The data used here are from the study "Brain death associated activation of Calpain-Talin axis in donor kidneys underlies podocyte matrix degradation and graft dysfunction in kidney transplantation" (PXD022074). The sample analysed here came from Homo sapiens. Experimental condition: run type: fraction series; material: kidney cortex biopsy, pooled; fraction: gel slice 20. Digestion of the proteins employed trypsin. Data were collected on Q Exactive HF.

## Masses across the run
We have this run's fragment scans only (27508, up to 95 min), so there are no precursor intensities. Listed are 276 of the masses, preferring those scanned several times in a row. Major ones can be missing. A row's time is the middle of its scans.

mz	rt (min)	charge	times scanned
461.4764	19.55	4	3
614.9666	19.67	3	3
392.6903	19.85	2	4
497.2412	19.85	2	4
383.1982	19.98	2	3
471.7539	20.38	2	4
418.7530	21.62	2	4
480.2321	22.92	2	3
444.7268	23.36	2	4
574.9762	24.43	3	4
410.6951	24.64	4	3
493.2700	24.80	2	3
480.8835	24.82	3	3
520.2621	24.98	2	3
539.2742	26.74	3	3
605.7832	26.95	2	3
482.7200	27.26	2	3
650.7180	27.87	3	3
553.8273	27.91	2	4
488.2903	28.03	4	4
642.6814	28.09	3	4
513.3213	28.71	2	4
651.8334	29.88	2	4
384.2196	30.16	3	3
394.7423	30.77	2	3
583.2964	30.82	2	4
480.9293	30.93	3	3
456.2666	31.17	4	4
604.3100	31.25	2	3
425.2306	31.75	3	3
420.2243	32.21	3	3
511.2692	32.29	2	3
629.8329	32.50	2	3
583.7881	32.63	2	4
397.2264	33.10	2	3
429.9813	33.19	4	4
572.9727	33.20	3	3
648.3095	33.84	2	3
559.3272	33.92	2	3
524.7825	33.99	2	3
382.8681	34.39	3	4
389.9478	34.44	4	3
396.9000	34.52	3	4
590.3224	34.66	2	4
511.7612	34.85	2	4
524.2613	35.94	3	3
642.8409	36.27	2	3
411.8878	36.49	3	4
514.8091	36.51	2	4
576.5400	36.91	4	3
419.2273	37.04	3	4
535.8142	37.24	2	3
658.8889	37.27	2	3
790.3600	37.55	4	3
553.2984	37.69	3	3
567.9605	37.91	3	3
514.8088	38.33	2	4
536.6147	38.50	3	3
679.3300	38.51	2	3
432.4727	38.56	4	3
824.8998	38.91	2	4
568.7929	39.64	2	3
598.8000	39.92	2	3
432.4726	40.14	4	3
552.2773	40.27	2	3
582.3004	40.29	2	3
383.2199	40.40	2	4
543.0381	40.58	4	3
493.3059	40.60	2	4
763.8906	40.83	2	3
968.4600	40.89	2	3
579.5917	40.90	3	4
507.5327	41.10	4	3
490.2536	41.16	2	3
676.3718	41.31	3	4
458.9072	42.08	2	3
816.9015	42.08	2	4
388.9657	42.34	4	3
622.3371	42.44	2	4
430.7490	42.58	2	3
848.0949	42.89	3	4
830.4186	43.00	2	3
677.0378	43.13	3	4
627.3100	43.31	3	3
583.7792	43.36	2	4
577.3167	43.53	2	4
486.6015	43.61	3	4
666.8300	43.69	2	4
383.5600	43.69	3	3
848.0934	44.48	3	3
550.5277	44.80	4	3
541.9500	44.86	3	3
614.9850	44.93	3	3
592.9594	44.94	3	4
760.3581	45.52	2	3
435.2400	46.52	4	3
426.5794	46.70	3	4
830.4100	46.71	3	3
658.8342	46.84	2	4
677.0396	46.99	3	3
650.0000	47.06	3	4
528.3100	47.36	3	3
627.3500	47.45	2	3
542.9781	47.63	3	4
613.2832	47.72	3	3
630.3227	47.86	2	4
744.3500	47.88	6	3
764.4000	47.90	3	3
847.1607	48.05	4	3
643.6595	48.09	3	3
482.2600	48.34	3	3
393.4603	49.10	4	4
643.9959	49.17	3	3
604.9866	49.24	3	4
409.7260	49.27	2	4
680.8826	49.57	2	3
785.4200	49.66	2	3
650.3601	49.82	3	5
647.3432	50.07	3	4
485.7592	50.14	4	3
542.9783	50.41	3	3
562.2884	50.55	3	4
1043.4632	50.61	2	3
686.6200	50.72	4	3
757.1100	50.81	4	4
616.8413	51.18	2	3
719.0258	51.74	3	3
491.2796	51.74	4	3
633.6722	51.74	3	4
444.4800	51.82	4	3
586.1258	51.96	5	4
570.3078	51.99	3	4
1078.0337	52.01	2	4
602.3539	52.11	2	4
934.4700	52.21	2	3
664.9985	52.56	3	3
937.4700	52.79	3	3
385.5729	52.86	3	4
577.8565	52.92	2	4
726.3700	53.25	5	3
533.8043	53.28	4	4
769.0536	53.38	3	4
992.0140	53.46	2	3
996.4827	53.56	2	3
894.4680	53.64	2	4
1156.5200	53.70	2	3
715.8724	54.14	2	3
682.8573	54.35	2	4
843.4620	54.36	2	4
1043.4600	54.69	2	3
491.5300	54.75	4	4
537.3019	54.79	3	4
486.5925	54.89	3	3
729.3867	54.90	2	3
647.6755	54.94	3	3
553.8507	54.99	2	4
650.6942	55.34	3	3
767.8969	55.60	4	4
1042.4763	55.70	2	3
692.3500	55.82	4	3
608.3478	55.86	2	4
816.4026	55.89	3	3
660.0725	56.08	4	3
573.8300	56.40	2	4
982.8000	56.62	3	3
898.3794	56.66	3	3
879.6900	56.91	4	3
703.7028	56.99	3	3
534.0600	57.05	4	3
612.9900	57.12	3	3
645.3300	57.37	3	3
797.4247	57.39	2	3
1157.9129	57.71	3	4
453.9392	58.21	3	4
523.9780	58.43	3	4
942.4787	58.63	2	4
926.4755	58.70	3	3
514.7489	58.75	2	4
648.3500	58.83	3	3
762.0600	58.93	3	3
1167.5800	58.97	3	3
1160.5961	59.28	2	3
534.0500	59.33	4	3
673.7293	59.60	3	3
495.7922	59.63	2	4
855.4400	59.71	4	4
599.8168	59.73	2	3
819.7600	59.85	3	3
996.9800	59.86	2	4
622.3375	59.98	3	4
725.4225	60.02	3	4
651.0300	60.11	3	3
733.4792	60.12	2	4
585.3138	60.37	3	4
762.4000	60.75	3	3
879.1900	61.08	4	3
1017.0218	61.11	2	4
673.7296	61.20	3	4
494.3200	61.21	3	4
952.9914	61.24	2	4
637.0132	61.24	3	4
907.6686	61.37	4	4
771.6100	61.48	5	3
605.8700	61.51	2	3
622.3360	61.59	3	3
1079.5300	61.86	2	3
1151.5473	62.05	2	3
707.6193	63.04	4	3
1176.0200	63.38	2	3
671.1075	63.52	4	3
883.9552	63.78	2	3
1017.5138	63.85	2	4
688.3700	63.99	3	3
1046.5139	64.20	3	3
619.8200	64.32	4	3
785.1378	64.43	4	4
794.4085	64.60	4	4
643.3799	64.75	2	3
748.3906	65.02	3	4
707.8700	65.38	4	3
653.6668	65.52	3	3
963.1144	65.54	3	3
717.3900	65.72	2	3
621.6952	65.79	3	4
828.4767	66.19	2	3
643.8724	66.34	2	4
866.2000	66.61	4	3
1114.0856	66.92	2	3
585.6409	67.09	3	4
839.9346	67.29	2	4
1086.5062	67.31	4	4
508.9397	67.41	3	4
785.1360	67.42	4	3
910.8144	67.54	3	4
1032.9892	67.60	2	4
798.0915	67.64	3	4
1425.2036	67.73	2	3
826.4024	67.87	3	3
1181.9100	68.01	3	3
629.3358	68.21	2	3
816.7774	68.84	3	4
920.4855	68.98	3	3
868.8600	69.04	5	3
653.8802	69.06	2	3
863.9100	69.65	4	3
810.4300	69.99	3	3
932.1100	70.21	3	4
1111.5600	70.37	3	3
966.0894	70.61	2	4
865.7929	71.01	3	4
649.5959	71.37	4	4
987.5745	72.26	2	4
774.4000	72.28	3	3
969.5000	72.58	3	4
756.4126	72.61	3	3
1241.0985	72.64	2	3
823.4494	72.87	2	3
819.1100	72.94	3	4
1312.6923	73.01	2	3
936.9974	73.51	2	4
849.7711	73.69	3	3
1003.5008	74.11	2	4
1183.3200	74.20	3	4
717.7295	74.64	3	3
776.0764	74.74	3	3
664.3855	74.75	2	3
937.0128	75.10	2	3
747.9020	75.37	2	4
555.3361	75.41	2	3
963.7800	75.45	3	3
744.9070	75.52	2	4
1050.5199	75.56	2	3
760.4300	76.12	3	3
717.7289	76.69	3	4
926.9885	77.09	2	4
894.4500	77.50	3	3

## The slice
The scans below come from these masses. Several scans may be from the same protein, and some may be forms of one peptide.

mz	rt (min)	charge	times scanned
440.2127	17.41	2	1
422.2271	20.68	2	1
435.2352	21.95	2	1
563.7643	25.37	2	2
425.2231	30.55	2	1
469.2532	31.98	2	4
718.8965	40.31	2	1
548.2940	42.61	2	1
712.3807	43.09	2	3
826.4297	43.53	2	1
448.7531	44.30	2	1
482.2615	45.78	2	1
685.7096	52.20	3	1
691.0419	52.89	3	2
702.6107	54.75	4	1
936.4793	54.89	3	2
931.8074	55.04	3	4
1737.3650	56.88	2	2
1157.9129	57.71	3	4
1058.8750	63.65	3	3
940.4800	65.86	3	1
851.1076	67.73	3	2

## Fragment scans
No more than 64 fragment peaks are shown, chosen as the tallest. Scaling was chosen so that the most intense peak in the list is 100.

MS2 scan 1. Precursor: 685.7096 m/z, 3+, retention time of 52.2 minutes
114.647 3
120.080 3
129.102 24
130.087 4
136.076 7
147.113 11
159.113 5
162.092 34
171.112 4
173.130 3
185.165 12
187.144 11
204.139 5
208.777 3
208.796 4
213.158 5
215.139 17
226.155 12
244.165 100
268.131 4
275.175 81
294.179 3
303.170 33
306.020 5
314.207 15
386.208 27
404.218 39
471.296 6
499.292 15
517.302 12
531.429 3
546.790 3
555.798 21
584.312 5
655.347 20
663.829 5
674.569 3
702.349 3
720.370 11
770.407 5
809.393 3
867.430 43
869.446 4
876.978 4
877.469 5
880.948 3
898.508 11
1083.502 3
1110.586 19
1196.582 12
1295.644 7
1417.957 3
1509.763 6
Likeliest peptide: [Delta:H(2)C(2)]-LYTLVLTDPDAPSRKDPK
Estimated confidence: 0.85
Other contenders: something unlisted - 0.15
Peak assignments: {"244.165": "y2", "275.175": "a2", "404.218": "b3", "303.170": "b2", "386.208": "b3-18", "129.102": "y1-18", "555.798": "y10(2+)", "1110.586": "y10", "215.139": "TL internal", "499.292": "b4-18", "314.207": "TLV internal", "185.165": "LV-28 internal", "226.155": "y2-18", "517.302": "b4", "147.113": "y1", "720.370": "y13(2+)", "898.508": "y8", "187.144": "TL-28 internal", "136.076": "imm. Y", "213.158": "LV internal", "584.312": "PSRKD internal", "663.829": "y12(2+)", "876.978": "y16(2+)", "130.087": "y1-17", "546.790": "y10-18(2+)"}

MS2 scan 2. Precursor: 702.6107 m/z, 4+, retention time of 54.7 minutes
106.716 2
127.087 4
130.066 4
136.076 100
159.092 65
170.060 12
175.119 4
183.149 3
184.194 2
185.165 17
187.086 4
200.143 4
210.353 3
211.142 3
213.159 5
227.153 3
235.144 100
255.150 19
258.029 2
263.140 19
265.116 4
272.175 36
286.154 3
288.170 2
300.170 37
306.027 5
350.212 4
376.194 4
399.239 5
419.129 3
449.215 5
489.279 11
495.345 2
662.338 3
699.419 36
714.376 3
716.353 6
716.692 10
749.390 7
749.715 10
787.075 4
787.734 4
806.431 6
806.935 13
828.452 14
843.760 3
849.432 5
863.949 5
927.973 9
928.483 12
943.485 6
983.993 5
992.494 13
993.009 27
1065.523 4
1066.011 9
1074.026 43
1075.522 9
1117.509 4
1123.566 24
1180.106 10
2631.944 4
Likeliest peptide: YVWLVYEQDRPLKC[Propionamide]DEPILSNR
Estimated confidence: 0.85
Other contenders: something unlisted - 0.15
Peak assignments: {"136.076": "imm. Y", "235.144": "a2", "159.092": "imm. W", "1074.026": "y17(2+)", "300.170": "WL internal", "272.175": "WL-28 internal", "699.419": "y6", "1123.566": "y18(2+)", "263.140": "b2", "185.165": "LV-28 internal", "828.452": "y7", "992.494": "y16(2+)", "489.279": "y4", "716.692": "y17(3+) iso1", "1180.106": "y19(2+)", "927.973": "y15(2+)", "749.390": "y18(3+)", "806.431": "y13(2+)", "716.353": "y17(3+)", "943.485": "y8", "213.159": "LV internal", "399.239": "VWL internal", "863.949": "y14(2+)", "449.215": "b3", "983.993": "y16-17(2+)", "1117.509": "y9", "376.194": "y3", "350.212": "y6(2+)", "175.119": "y1", "1065.523": "y17-17(2+)", "787.075": "y19(3+)", "286.154": "VW internal", "211.142": "PL internal", "183.149": "PL-28 internal"}

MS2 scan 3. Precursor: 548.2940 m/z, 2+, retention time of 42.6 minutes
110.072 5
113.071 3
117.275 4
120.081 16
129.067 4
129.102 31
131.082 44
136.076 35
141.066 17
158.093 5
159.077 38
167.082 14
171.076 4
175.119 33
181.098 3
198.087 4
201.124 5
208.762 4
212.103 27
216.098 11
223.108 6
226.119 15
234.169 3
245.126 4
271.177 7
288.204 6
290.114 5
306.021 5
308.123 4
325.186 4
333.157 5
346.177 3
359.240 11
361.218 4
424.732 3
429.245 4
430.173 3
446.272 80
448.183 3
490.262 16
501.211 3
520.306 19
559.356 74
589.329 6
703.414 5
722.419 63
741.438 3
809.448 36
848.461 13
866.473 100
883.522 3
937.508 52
Likeliest peptide: ASAGSYISALR
Estimated confidence: 0.99
Other contenders: -
Peak assignments: {"866.473": "y8", "446.272": "y4", "559.356": "y5", "722.419": "y6", "937.508": "y9", "131.082": "a2", "159.077": "b2", "809.448": "y7", "136.076": "imm. Y", "175.119": "y1", "212.103": "b3-18", "141.066": "b2-18", "848.461": "y8-18", "359.240": "y3", "216.098": "SAG internal", "271.177": "y2-17", "288.204": "y2", "290.114": "GSY-18 internal", "158.093": "y1-17", "201.124": "IS internal", "198.087": "SAG-18 internal", "129.067": "AG internal", "429.245": "y4-17", "308.123": "GSY internal", "424.732": "y8-18(2+)"}

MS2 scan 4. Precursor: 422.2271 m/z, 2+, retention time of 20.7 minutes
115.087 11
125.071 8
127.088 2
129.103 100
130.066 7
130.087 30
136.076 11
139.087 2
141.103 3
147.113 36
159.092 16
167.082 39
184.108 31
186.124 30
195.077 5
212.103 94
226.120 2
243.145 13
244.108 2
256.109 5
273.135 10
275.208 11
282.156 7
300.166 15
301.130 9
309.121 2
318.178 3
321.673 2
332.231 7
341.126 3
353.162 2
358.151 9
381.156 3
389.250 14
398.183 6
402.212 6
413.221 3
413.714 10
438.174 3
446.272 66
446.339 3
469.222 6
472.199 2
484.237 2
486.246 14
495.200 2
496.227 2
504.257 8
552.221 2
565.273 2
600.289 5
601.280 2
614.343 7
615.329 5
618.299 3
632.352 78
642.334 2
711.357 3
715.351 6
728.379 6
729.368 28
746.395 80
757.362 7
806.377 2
Likeliest peptide: PNWGGGKK
Estimated confidence: 0.99
Other contenders: -
Peak assignments: {"129.103": "y1-18", "212.103": "b2", "746.395": "y7", "632.352": "y6", "446.272": "y5", "147.113": "y1", "184.108": "a2", "186.124": "GK internal", "130.087": "y1-17", "729.368": "y7-17", "159.092": "imm. W", "300.166": "GGGK internal", "389.250": "y4", "243.145": "GGK internal", "275.208": "y2", "413.714": "precursor-17(2+)", "273.135": "NW-28 internal", "301.130": "NW internal", "358.151": "NWG internal", "332.231": "y3", "398.183": "b3", "615.329": "y6-17", "195.077": "b2-17", "381.156": "b3-17", "438.174": "b4-17", "413.221": "precursor-18(2+)", "552.221": "b6-17", "495.200": "b5-17", "244.108": "WG internal"}

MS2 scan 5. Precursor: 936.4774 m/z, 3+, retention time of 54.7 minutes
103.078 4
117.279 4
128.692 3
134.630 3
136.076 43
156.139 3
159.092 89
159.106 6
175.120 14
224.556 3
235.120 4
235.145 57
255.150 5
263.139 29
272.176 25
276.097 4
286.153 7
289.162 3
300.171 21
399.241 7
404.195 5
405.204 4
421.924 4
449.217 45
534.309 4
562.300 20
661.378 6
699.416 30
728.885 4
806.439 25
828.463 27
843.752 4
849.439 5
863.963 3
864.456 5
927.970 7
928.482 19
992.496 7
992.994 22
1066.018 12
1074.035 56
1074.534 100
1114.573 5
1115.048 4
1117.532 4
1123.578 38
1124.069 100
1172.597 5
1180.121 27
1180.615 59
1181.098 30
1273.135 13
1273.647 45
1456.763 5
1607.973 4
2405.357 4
Likeliest peptide: unassigned

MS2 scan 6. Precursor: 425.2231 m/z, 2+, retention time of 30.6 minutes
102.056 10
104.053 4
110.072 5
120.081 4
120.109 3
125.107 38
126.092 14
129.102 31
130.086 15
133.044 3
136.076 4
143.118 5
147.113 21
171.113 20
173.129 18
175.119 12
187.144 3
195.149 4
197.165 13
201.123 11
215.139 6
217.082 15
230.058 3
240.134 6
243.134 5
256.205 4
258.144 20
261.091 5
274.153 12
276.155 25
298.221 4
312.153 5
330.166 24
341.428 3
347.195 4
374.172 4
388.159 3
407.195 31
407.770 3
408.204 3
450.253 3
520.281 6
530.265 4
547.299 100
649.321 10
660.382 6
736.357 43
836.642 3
Likeliest peptide: LSEIMEK
Estimated confidence: 0.99
Other contenders: -
Peak assignments: {"736.357": "y6", "129.102": "y1-18", "407.195": "y3", "276.155": "y2", "330.166": "b3", "147.113": "y1", "258.144": "y2-18", "173.129": "a2", "130.086": "y1-17", "201.123": "b2", "102.056": "imm. E", "649.321": "y5", "520.281": "y4", "312.153": "b3-18", "374.172": "EIM internal", "104.053": "imm. M"}

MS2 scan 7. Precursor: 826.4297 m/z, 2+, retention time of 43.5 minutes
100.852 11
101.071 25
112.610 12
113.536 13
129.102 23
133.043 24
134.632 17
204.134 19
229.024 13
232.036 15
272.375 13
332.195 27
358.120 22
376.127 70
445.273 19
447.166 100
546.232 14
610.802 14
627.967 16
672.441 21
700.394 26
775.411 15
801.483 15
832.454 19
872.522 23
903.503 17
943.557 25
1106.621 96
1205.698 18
Likeliest peptide: C[Carbamidomethyl]SQAVYAAEKVIGAGK
Estimated confidence: 0.99
Other contenders: -
Peak assignments: {"447.166": "b4", "1106.621": "y11", "376.127": "b3", "332.195": "y4", "943.557": "y10", "101.071": "imm. Q", "133.043": "a1", "129.102": "y1-18", "872.522": "y9", "358.120": "b3-18", "672.441": "y7", "445.273": "y5", "204.134": "y2", "1205.698": "y12", "801.483": "y8", "546.232": "b5"}

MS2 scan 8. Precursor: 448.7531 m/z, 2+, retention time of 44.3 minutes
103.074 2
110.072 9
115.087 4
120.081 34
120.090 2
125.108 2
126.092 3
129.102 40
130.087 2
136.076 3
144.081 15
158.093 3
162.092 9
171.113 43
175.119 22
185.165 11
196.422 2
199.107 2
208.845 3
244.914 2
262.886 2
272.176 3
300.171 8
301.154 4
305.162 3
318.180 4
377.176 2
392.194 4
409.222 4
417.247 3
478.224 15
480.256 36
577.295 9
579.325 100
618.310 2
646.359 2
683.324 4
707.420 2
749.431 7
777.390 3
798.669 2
Likeliest peptide: [Acetyl]-FKVASFR
Estimated confidence: 0.80
Other contenders: FK[Acetyl]VASFR - 0.10
Peak assignments (top candidate): {"579.325": "y5", "171.113": "VA internal", "480.256": "y4", "120.081": "imm. F", "175.119": "y1", "162.092": "a1", "300.171": "b2-18", "409.222": "y3", "318.180": "b2", "301.154": "b2-17", "392.194": "y3-17", "305.162": "y2-17", "158.093": "y1-17", "417.247": "b3", "707.420": "y6"}

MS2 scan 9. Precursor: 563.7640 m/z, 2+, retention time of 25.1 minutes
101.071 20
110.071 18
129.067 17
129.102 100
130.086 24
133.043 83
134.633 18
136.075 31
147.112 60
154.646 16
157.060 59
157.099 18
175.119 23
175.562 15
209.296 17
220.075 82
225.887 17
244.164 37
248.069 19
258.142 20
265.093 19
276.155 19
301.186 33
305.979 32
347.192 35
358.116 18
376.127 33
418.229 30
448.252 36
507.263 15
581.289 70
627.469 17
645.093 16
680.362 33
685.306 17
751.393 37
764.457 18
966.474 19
Against scan 7, the neutral mass is about 525.33 Da lighter. Shared peaks include scan 7's b3. Shifted by that mass: scan 7's y7 to 147.112 (y1 here), y8 to 276.155 (y2 here), y9 to 347.192 (y3 here), y10 to 418.229 (y4 here), y11 to 581.289 (y5 here).
Likeliest peptide: C[Carbamidomethyl]SQAVYAAEK
Estimated confidence: 0.99
Other contenders: -
Peak assignments: {"129.102": "y1-18", "133.043": "a1", "220.075": "a2", "581.289": "y5", "147.112": "y1", "751.393": "y7", "347.192": "y3", "376.127": "b3", "680.362": "y6", "136.075": "imm. Y", "418.229": "y4", "130.086": "y1-17", "258.142": "y2-18", "101.071": "imm. Q", "248.069": "b2", "276.155": "y2", "358.116": "b3-18"}

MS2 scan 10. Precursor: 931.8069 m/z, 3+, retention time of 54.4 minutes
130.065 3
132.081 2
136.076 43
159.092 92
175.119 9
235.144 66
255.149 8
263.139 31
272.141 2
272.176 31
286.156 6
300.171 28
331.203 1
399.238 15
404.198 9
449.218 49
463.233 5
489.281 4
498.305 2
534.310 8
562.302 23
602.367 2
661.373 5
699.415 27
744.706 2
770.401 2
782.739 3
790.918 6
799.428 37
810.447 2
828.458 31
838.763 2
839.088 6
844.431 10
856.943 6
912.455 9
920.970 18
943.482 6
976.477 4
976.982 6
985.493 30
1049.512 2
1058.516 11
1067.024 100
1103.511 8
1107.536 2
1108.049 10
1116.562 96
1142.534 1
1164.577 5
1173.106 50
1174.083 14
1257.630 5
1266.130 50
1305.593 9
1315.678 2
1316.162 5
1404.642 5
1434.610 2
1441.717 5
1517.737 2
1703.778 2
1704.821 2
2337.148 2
Relative to scan 2, the neutral mass is about 14.01 Da lighter. Recurring here: that scan's b2, b3, y1, y4, y6, y7 and y8. Shifted by that mass, divided by the ion's charge: that scan's y9 to 1103.511, y13(2+) to 799.428, y14(2+) to 856.943, y15(2+) to 920.970, y16(2+) to 985.493.
Likeliest peptide: YVWLVYEQDRPLKC[Carbamidomethyl]DEPILSNR
Estimated confidence: 0.99
Other contenders: -
Peak assignments: {"1067.024": "y17(2+)", "1116.562": "y18(2+)", "159.092": "imm. W", "235.144": "a2", "1173.106": "y19(2+)", "1266.130": "y20(2+)", "449.218": "b3", "136.076": "imm. Y", "799.428": "y13(2+)", "263.139": "b2", "828.458": "y7", "272.176": "WL-28 internal", "985.493": "y16(2+)", "300.171": "WL internal", "699.415": "y6", "562.302": "b4", "920.970": "y15(2+)", "399.238": "VWL internal", "1058.516": "y17-17(2+)", "844.431": "y20(3+)", "1108.049": "y18-17(2+)", "912.455": "y15-17(2+)", "175.119": "y1", "1103.511": "y9", "534.310": "a4", "286.156": "VW internal", "856.943": "y14(2+)", "976.982": "y16-17(2+)", "790.918": "y13-17(2+)", "943.482": "y8", "1257.630": "y20-17(2+)", "661.373": "b5", "1164.577": "y19-17(2+)", "489.281": "y4", "976.477": "y16-18(2+)", "498.305": "VWLV internal", "810.447": "y7-18", "1315.678": "y21(2+)", "602.367": "y5"}

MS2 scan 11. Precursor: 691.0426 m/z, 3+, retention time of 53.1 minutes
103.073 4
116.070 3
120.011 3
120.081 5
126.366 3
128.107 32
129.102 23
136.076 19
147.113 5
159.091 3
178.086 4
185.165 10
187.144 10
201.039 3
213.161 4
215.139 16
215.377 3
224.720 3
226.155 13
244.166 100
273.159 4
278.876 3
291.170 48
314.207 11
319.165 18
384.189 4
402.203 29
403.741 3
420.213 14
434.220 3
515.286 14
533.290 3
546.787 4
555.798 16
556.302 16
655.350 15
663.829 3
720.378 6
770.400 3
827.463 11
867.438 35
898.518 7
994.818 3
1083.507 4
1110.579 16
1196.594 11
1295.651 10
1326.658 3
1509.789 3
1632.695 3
Relative to scan 1, the neutral mass is about 16.00 Da heavier. Shared peaks include scan 1's y1, y2, y8, y10, y10(2+), y12(2+) and y13(2+). Shifted by that mass: that scan's b2 to 319.165, b3 to 420.213, b4 to 533.290.
Likeliest peptide: [Acetyl]-LYTLVLTDPDAPSRKDPK
Estimated confidence: 0.85
Other contenders: something unlisted - 0.15
Peak assignments: {"244.166": "y2", "291.170": "a2", "128.107": "a1", "402.203": "b3-18", "129.102": "y1-18", "136.076": "imm. Y", "319.165": "b2", "1110.579": "y10", "556.302": "y10(2+) iso1", "555.798": "y10(2+)", "215.139": "TL internal", "515.286": "b4-18", "420.213": "b3", "226.155": "y2-18", "314.207": "TLV internal", "827.463": "y7", "185.165": "LV-28 internal", "187.144": "TL-28 internal", "898.518": "y8", "720.378": "y13(2+)", "147.113": "y1", "213.161": "LV internal", "546.787": "y10-18(2+)", "1326.658": "y12", "663.829": "y12(2+)", "533.290": "b4"}

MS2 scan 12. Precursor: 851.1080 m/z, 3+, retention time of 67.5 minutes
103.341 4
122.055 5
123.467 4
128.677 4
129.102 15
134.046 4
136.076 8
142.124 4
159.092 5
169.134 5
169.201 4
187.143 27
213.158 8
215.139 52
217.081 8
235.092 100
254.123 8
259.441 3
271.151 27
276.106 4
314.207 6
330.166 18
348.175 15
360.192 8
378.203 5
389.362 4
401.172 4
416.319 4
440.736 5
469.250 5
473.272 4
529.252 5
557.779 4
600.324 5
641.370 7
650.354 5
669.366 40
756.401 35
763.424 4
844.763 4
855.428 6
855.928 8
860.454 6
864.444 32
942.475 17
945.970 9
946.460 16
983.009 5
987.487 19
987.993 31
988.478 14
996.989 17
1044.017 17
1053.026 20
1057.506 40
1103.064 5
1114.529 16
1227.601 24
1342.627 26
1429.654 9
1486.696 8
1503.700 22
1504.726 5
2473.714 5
Likeliest peptide: NRPTSISWDGLDSGKLYTLVLTD
Estimated confidence: 0.99
Other contenders: -
Peak assignments: {"235.092": "y2", "215.139": "TL internal", "1057.506": "b9", "669.366": "b6", "756.401": "b7", "864.444": "b16(2+)", "987.993": "b18-17(2+)", "187.143": "TL-28 internal", "271.151": "b2", "1342.627": "b12", "1227.601": "b11", "1053.026": "b19(2+)", "987.487": "b18-18(2+)", "330.166": "y3-18", "942.475": "b8", "1044.017": "b19-18(2+)", "1114.529": "b10", "348.175": "y3", "1429.654": "b13", "945.970": "b17(2+)", "254.123": "b2-17", "136.076": "imm. Y", "1486.696": "b14", "217.081": "y2-18", "213.158": "LV internal", "855.928": "b16-17(2+)", "360.192": "LYT-18 internal", "641.370": "a6", "855.428": "b16-18(2+)", "314.207": "TLV internal", "378.203": "LYT internal", "159.092": "imm. W", "529.252": "b9(2+)", "469.250": "b4", "134.046": "y1"}

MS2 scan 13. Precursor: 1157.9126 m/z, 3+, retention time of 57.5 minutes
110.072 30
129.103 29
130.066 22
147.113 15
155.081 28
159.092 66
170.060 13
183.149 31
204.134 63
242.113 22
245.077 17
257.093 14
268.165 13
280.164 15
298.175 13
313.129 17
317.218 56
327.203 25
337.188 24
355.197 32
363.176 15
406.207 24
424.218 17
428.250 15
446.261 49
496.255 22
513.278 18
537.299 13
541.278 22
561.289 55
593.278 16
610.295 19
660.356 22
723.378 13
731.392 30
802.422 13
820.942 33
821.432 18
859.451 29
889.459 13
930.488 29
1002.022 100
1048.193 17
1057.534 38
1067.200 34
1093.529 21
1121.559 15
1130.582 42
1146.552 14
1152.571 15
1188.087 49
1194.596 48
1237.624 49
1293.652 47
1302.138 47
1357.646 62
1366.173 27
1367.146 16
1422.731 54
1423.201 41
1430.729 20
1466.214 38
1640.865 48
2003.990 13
Likeliest peptide: WSGPLSLQEVDEQPQHPLHVTYAGAAVDELGK
Estimated confidence: 0.99
Other contenders: -
Peak assignments: {"1002.022": "y19(2+)", "159.092": "imm. W", "204.134": "y2", "1357.646": "y25-17(2+)", "317.218": "y3", "561.289": "y5", "446.261": "y4", "1237.624": "y23(2+)", "1188.087": "y22(2+)", "1640.865": "y16", "1194.596": "y12", "1302.138": "y24(2+)", "1130.582": "y21(2+)", "1466.214": "y27(2+)", "1057.534": "y20-17(2+)", "820.942": "y16(2+)", "355.197": "SGPL internal", "731.392": "y7", "110.072": "imm. H", "930.488": "y10", "129.103": "y1-18", "859.451": "y9", "155.081": "GP internal", "1366.173": "y25(2+)", "660.356": "y6", "242.113": "SGP internal", "541.278": "b5", "1430.729": "y14", "610.295": "b6-18", "513.278": "a5", "313.129": "b3-18", "245.077": "DE internal", "280.164": "PLS-18 internal", "1121.559": "y21-18(2+)", "428.250": "y4-18", "147.113": "y1", "363.176": "PQH internal", "268.165": "GPL internal", "298.175": "PLS internal", "889.459": "y17(2+)", "802.422": "y8", "723.378": "b7-18"}

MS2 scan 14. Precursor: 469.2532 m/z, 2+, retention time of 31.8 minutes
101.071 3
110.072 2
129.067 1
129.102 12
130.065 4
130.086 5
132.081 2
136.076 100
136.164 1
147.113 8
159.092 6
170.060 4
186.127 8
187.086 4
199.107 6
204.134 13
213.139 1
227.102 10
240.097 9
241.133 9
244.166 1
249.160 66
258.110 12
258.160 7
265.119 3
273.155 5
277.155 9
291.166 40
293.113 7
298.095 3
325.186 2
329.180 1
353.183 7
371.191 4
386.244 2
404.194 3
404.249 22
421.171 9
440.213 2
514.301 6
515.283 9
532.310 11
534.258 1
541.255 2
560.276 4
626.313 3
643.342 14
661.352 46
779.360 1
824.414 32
Likeliest peptide: LYEQLSGK
Estimated confidence: 0.99
Other contenders: -
Peak assignments: {"136.076": "imm. Y", "249.160": "a2", "661.352": "y6", "291.166": "y3", "824.414": "y7", "404.249": "y4", "643.342": "y6-18", "204.134": "y2", "258.110": "EQ internal", "129.102": "y1-18", "532.310": "y5", "421.171": "YEQ internal", "277.155": "b2", "240.097": "EQ-18 internal", "515.283": "y5-17", "147.113": "y1", "353.183": "EQL-18 internal", "293.113": "YE internal", "514.301": "y5-18", "273.155": "y3-18", "130.086": "y1-17", "371.191": "EQL internal", "101.071": "imm. Q", "265.119": "YE-28 internal", "404.194": "y7-17(2+)", "386.244": "y4-18", "534.258": "b4", "329.180": "QLS internal"}

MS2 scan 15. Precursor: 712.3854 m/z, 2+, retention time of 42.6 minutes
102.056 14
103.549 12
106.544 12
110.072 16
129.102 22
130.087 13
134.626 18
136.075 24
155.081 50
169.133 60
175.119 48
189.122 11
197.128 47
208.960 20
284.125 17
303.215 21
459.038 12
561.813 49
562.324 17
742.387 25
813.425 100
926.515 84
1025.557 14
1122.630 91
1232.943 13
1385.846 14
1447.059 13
Likeliest peptide: ATEPVIAFYEKR
Estimated confidence: 0.99
Other contenders: -
Peak assignments: {"813.425": "y6", "1122.630": "y9", "926.515": "y7", "169.133": "PV-28 internal", "155.081": "b2-18", "561.813": "y9(2+)", "175.119": "y1", "197.128": "PV internal", "742.387": "y5", "136.075": "imm. Y", "303.215": "y2", "284.125": "b3-18", "102.056": "imm. E"}

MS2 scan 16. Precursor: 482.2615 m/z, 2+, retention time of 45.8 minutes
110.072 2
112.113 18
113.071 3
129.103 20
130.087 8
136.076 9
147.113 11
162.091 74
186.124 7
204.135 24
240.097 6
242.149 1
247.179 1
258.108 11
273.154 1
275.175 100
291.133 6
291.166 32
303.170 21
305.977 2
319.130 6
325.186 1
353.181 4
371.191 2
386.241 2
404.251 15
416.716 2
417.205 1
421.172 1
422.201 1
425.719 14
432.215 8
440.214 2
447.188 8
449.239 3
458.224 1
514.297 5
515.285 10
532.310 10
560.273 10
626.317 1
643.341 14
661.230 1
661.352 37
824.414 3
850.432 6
Compared with scan 14, the neutral mass is about 26.02 Da heavier. Shared peaks include that scan's y1, y2, y3, y4, y5, y6 and y7. Moved by the same mass: that scan's b2 to 303.170, b4 to 560.273.
Likeliest peptide: [Delta:H(2)C(2)]-LYEQLSGK
Estimated confidence: 0.70
Other contenders: something unlisted - 0.30
Peak assignments: {"275.175": "a2", "661.352": "y6", "291.166": "y3", "204.135": "y2", "303.170": "b2", "129.103": "y1-18", "112.113": "a1", "404.251": "y4", "643.341": "y6-18", "258.108": "EQ internal", "147.113": "y1", "515.285": "y5-17", "532.310": "y5", "560.273": "b4", "136.076": "imm. Y", "130.087": "y1-17", "432.215": "b3", "186.124": "y2-18", "240.097": "EQ-18 internal", "514.297": "y5-18", "353.181": "EQL-18 internal", "824.414": "y7", "386.241": "y4-18", "371.191": "EQL internal", "273.154": "y3-18", "242.149": "QL internal", "421.172": "YEQ internal", "458.224": "EQLS internal"}

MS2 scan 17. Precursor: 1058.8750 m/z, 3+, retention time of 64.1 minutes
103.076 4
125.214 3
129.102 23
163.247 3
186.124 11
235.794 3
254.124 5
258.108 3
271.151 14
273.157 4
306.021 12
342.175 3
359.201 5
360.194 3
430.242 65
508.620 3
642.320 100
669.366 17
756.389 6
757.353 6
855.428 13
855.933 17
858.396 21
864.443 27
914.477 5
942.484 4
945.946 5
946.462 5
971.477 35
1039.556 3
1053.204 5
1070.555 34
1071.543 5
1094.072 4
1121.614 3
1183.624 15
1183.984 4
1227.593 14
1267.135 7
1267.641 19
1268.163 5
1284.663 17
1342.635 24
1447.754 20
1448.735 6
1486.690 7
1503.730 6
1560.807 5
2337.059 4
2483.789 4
Compared with scan 12, the neutral mass is about 623.30 Da heavier. Shared peaks include scan 12's b2, b6, b7, b8, b11, b12, b14 and b16(2+). Shifted by that mass: that scan's y1 to 757.353 (y7 here), y2 to 858.396 (y8 here), y3 to 971.477 (y9 here).
Likeliest peptide: NRPTSISWDGLDSGKLYTLVLTDPDAPSR
Estimated confidence: 0.99
Other contenders: -
Peak assignments: {"642.320": "y6", "430.242": "y4", "971.477": "y9", "1070.555": "y10", "864.443": "b16(2+)", "1342.635": "b12", "858.396": "y8", "1447.754": "y13", "1267.641": "y12-17", "669.366": "b6", "1284.663": "y12", "855.933": "b16-17(2+)", "1183.624": "y11", "271.151": "b2", "1227.593": "b11", "855.428": "b16-18(2+)", "186.124": "GK internal", "1486.690": "b14", "1267.135": "b23(2+)", "756.389": "b7", "757.353": "y7", "1448.735": "b27-17(2+)", "1560.807": "y14", "254.124": "b2-17", "359.201": "y3", "914.477": "a8", "1053.204": "precursor-17(3+)", "1094.072": "b20-17(2+)", "273.157": "SGK internal", "942.484": "b8", "342.175": "y3-17"}

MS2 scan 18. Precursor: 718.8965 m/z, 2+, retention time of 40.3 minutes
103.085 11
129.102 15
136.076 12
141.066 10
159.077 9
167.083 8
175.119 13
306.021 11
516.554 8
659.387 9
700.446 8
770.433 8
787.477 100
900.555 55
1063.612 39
Relative to scan 3, the neutral mass is about 341.20 Da heavier. Shared peaks include scan 3's b2. Moved by the same mass: that scan's y3 to 700.446 (y6 here), y4 to 787.477 (y7 here), y5 to 900.555 (y8 here), y6 to 1063.612 (y9 here).
Likeliest peptide: ASAGSYISALRVNK
Estimated confidence: 0.90
Other contenders: -
Peak assignments: {"787.477": "y7", "900.555": "y8", "1063.612": "y9", "129.102": "y1-18", "136.076": "imm. Y", "141.066": "b2-18", "159.077": "b2", "700.446": "y6"}

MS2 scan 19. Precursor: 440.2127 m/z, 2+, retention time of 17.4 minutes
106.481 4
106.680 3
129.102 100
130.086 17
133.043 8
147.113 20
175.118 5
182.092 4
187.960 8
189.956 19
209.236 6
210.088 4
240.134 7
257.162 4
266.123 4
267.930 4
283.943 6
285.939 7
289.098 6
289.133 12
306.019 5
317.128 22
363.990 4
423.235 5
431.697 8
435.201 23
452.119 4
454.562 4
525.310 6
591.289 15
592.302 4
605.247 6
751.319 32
Likeliest peptide: KC[Carbamidomethyl]GVC[Carbamidomethyl]QK
Estimated confidence: 0.99
Other contenders: -
Peak assignments: {"129.102": "y1-18", "751.319": "y6", "435.201": "y3", "317.128": "C[Carbamidomethyl]GV internal", "147.113": "y1", "130.086": "y1-17", "591.289": "y5", "289.133": "b2", "133.043": "imm. C(cam)", "431.697": "precursor-17(2+)", "605.247": "b5", "257.162": "y2-18"}

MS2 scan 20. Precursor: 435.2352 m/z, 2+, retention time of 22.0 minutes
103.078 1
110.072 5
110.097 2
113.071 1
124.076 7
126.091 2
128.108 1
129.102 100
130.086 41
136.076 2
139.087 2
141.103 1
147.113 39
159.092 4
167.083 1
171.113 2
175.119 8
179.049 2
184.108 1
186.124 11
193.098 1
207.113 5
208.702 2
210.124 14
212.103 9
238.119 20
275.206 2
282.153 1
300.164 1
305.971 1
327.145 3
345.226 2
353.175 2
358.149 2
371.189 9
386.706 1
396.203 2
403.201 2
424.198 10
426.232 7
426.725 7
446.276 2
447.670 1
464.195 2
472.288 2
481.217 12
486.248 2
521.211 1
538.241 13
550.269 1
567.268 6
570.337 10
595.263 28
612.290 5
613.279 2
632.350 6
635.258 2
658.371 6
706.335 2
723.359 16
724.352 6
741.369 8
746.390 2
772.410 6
Relative to scan 4, the neutral mass is about 26.02 Da heavier. Recurring here: that scan's y1, y2, y5, y6 and y7. Shifted by that mass: that scan's b2 to 238.119, b3 to 424.198.
Likeliest peptide: [Delta:H(2)C(2)]-PNWGGGKK
Estimated confidence: 0.90
Other contenders: -
Peak assignments: {"129.102": "y1-18", "130.086": "y1-17", "147.113": "y1", "595.263": "b6", "238.119": "b2", "723.359": "b7", "210.124": "a2", "538.241": "b5", "481.217": "b4", "186.124": "GK internal", "424.198": "b3", "426.725": "precursor-17(2+)", "426.232": "precursor-18(2+)", "124.076": "b1", "567.268": "a6", "632.350": "y6", "159.092": "imm. W", "396.203": "a3", "275.206": "y2", "358.149": "NWG internal", "706.335": "b7-17", "464.195": "b4-17", "446.276": "y5", "353.175": "b7-18(2+)", "746.390": "y7", "521.211": "b5-17"}

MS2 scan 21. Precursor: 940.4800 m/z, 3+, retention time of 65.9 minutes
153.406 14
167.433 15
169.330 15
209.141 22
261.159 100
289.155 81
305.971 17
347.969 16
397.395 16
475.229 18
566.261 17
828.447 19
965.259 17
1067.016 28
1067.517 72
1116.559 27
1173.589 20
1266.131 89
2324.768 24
Likeliest peptide: [Delta:H(2)C(2)]-YVWLVYEQDRPLKC[Carbamidomethyl]DEPILSNR
Estimated confidence: 0.35
Other contenders: something unlisted - 0.65
Peak assignments: {"261.159": "a2", "1266.131": "b20(2+)", "289.155": "b2", "1067.016": "y17(2+)", "1116.559": "y18(2+)", "828.447": "y7", "475.229": "b3"}

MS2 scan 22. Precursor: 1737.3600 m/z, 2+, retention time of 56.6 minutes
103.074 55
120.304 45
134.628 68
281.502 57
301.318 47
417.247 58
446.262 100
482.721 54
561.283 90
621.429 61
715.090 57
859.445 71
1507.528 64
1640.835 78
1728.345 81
Likeliest peptide: WSGPLSLQEVDEQPQHPLHVTYAGAAVDELGK as its M+2 isotope
Estimated confidence: 0.35
Other contenders: WSGPLSLQEVDEQPQ[Deamidated]HPLHVTYAGAAVDELGK as its M+1 isotope - 0.10; WSGPLSLQ[Deamidated]EVDEQPQHPLHVTYAGAAVDELGK as its M+1 isotope - 0.05; WSGPLSLQEVDEQ[Deamidated]PQHPLHVTYAGAAVDELGK as its M+1 isotope - 0.05; something unlisted - 0.45
Peak assignments (top candidate): {"446.262": "y4", "561.283": "y5", "1640.835": "y16", "859.445": "y9"}

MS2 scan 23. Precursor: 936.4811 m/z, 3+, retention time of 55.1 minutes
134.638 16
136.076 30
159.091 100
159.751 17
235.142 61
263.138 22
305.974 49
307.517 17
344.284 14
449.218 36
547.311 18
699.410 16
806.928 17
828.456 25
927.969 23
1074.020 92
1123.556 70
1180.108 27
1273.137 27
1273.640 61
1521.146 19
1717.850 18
Likeliest peptide: no reliable match

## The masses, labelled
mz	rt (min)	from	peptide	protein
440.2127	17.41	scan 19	KC[Carbamidomethyl]GVC[Carbamidomethyl]QK	CSRP1
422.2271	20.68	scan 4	PNWGGGKK	CSRP1
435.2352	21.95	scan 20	[Delta:H(2)C(2)]-PNWGGGKK	CSRP1
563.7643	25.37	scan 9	C[Carbamidomethyl]SQAVYAAEK	CSRP1
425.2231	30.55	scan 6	LSEIMEK	AK1
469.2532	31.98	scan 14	LYEQLSGK	PEBP1
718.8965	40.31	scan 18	ASAGSYISALRVNK	PSMB8
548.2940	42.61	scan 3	ASAGSYISALR	PSMB8
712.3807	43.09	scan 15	ATEPVIAFYEKR	AK1
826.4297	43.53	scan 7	C[Carbamidomethyl]SQAVYAAEKVIGAGK	CSRP1
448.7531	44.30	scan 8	[Acetyl]-FKVASFR (site uncertain)	PEBP1
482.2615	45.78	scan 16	[Delta:H(2)C(2)]-LYEQLSGK (uncertain)	PEBP1, if the peptide is right
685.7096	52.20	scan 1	[Delta:H(2)C(2)]-LYTLVLTDPDAPSRKDPK	PEBP1
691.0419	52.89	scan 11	[Acetyl]-LYTLVLTDPDAPSRKDPK	PEBP1
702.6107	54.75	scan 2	YVWLVYEQDRPLKC[Propionamide]DEPILSNR	PEBP1
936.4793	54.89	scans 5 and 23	unlabelled	-
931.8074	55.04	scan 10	YVWLVYEQDRPLKC[Carbamidomethyl]DEPILSNR	PEBP1
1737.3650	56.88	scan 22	WSGPLSLQEVDEQPQHPLHVTYAGAAVDELGK as its M+2 isotope (only a guess)	PEBP1, if the peptide is right
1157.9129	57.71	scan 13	WSGPLSLQEVDEQPQHPLHVTYAGAAVDELGK	PEBP1
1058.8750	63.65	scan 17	NRPTSISWDGLDSGKLYTLVLTDPDAPSR	PEBP1
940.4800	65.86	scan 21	[Delta:H(2)C(2)]-YVWLVYEQDRPLKC[Carbamidomethyl]DEPILSNR (only a guess)	PEBP1, if the peptide is right
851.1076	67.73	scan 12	NRPTSISWDGLDSGKLYTLVLTD	PEBP1

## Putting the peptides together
- Scans 1, 2, 8, 10, 11, 12, 13, 14 and 17: 7 peptides of Phosphatidylethanolamine-binding protein 1 (PEBP1, P30086). These scans cover residues 8-39, 48-80, 120-141, 149-155 and 180-187 of its 187 residues. Scans 16, 21 and 22 may belong here too.
- Scans 3 and 18: 2 peptides of Proteasome subunit beta type-8 (PSMB8, P28062). These scans cover residues 92-105 of its 276 residues.
- Scans 4, 7, 9, 19 and 20: 4 peptides of Cysteine and glycine-rich protein 1 (CSRP1, P21291). These scans cover residues 2-15 and 122-137 of its 193 residues.
- Scans 6 and 15: 2 peptides of Adenylate kinase isoenzyme 1 (AK1, P00568). These scans cover residues 57-63 and 156-167 of its 194 residues.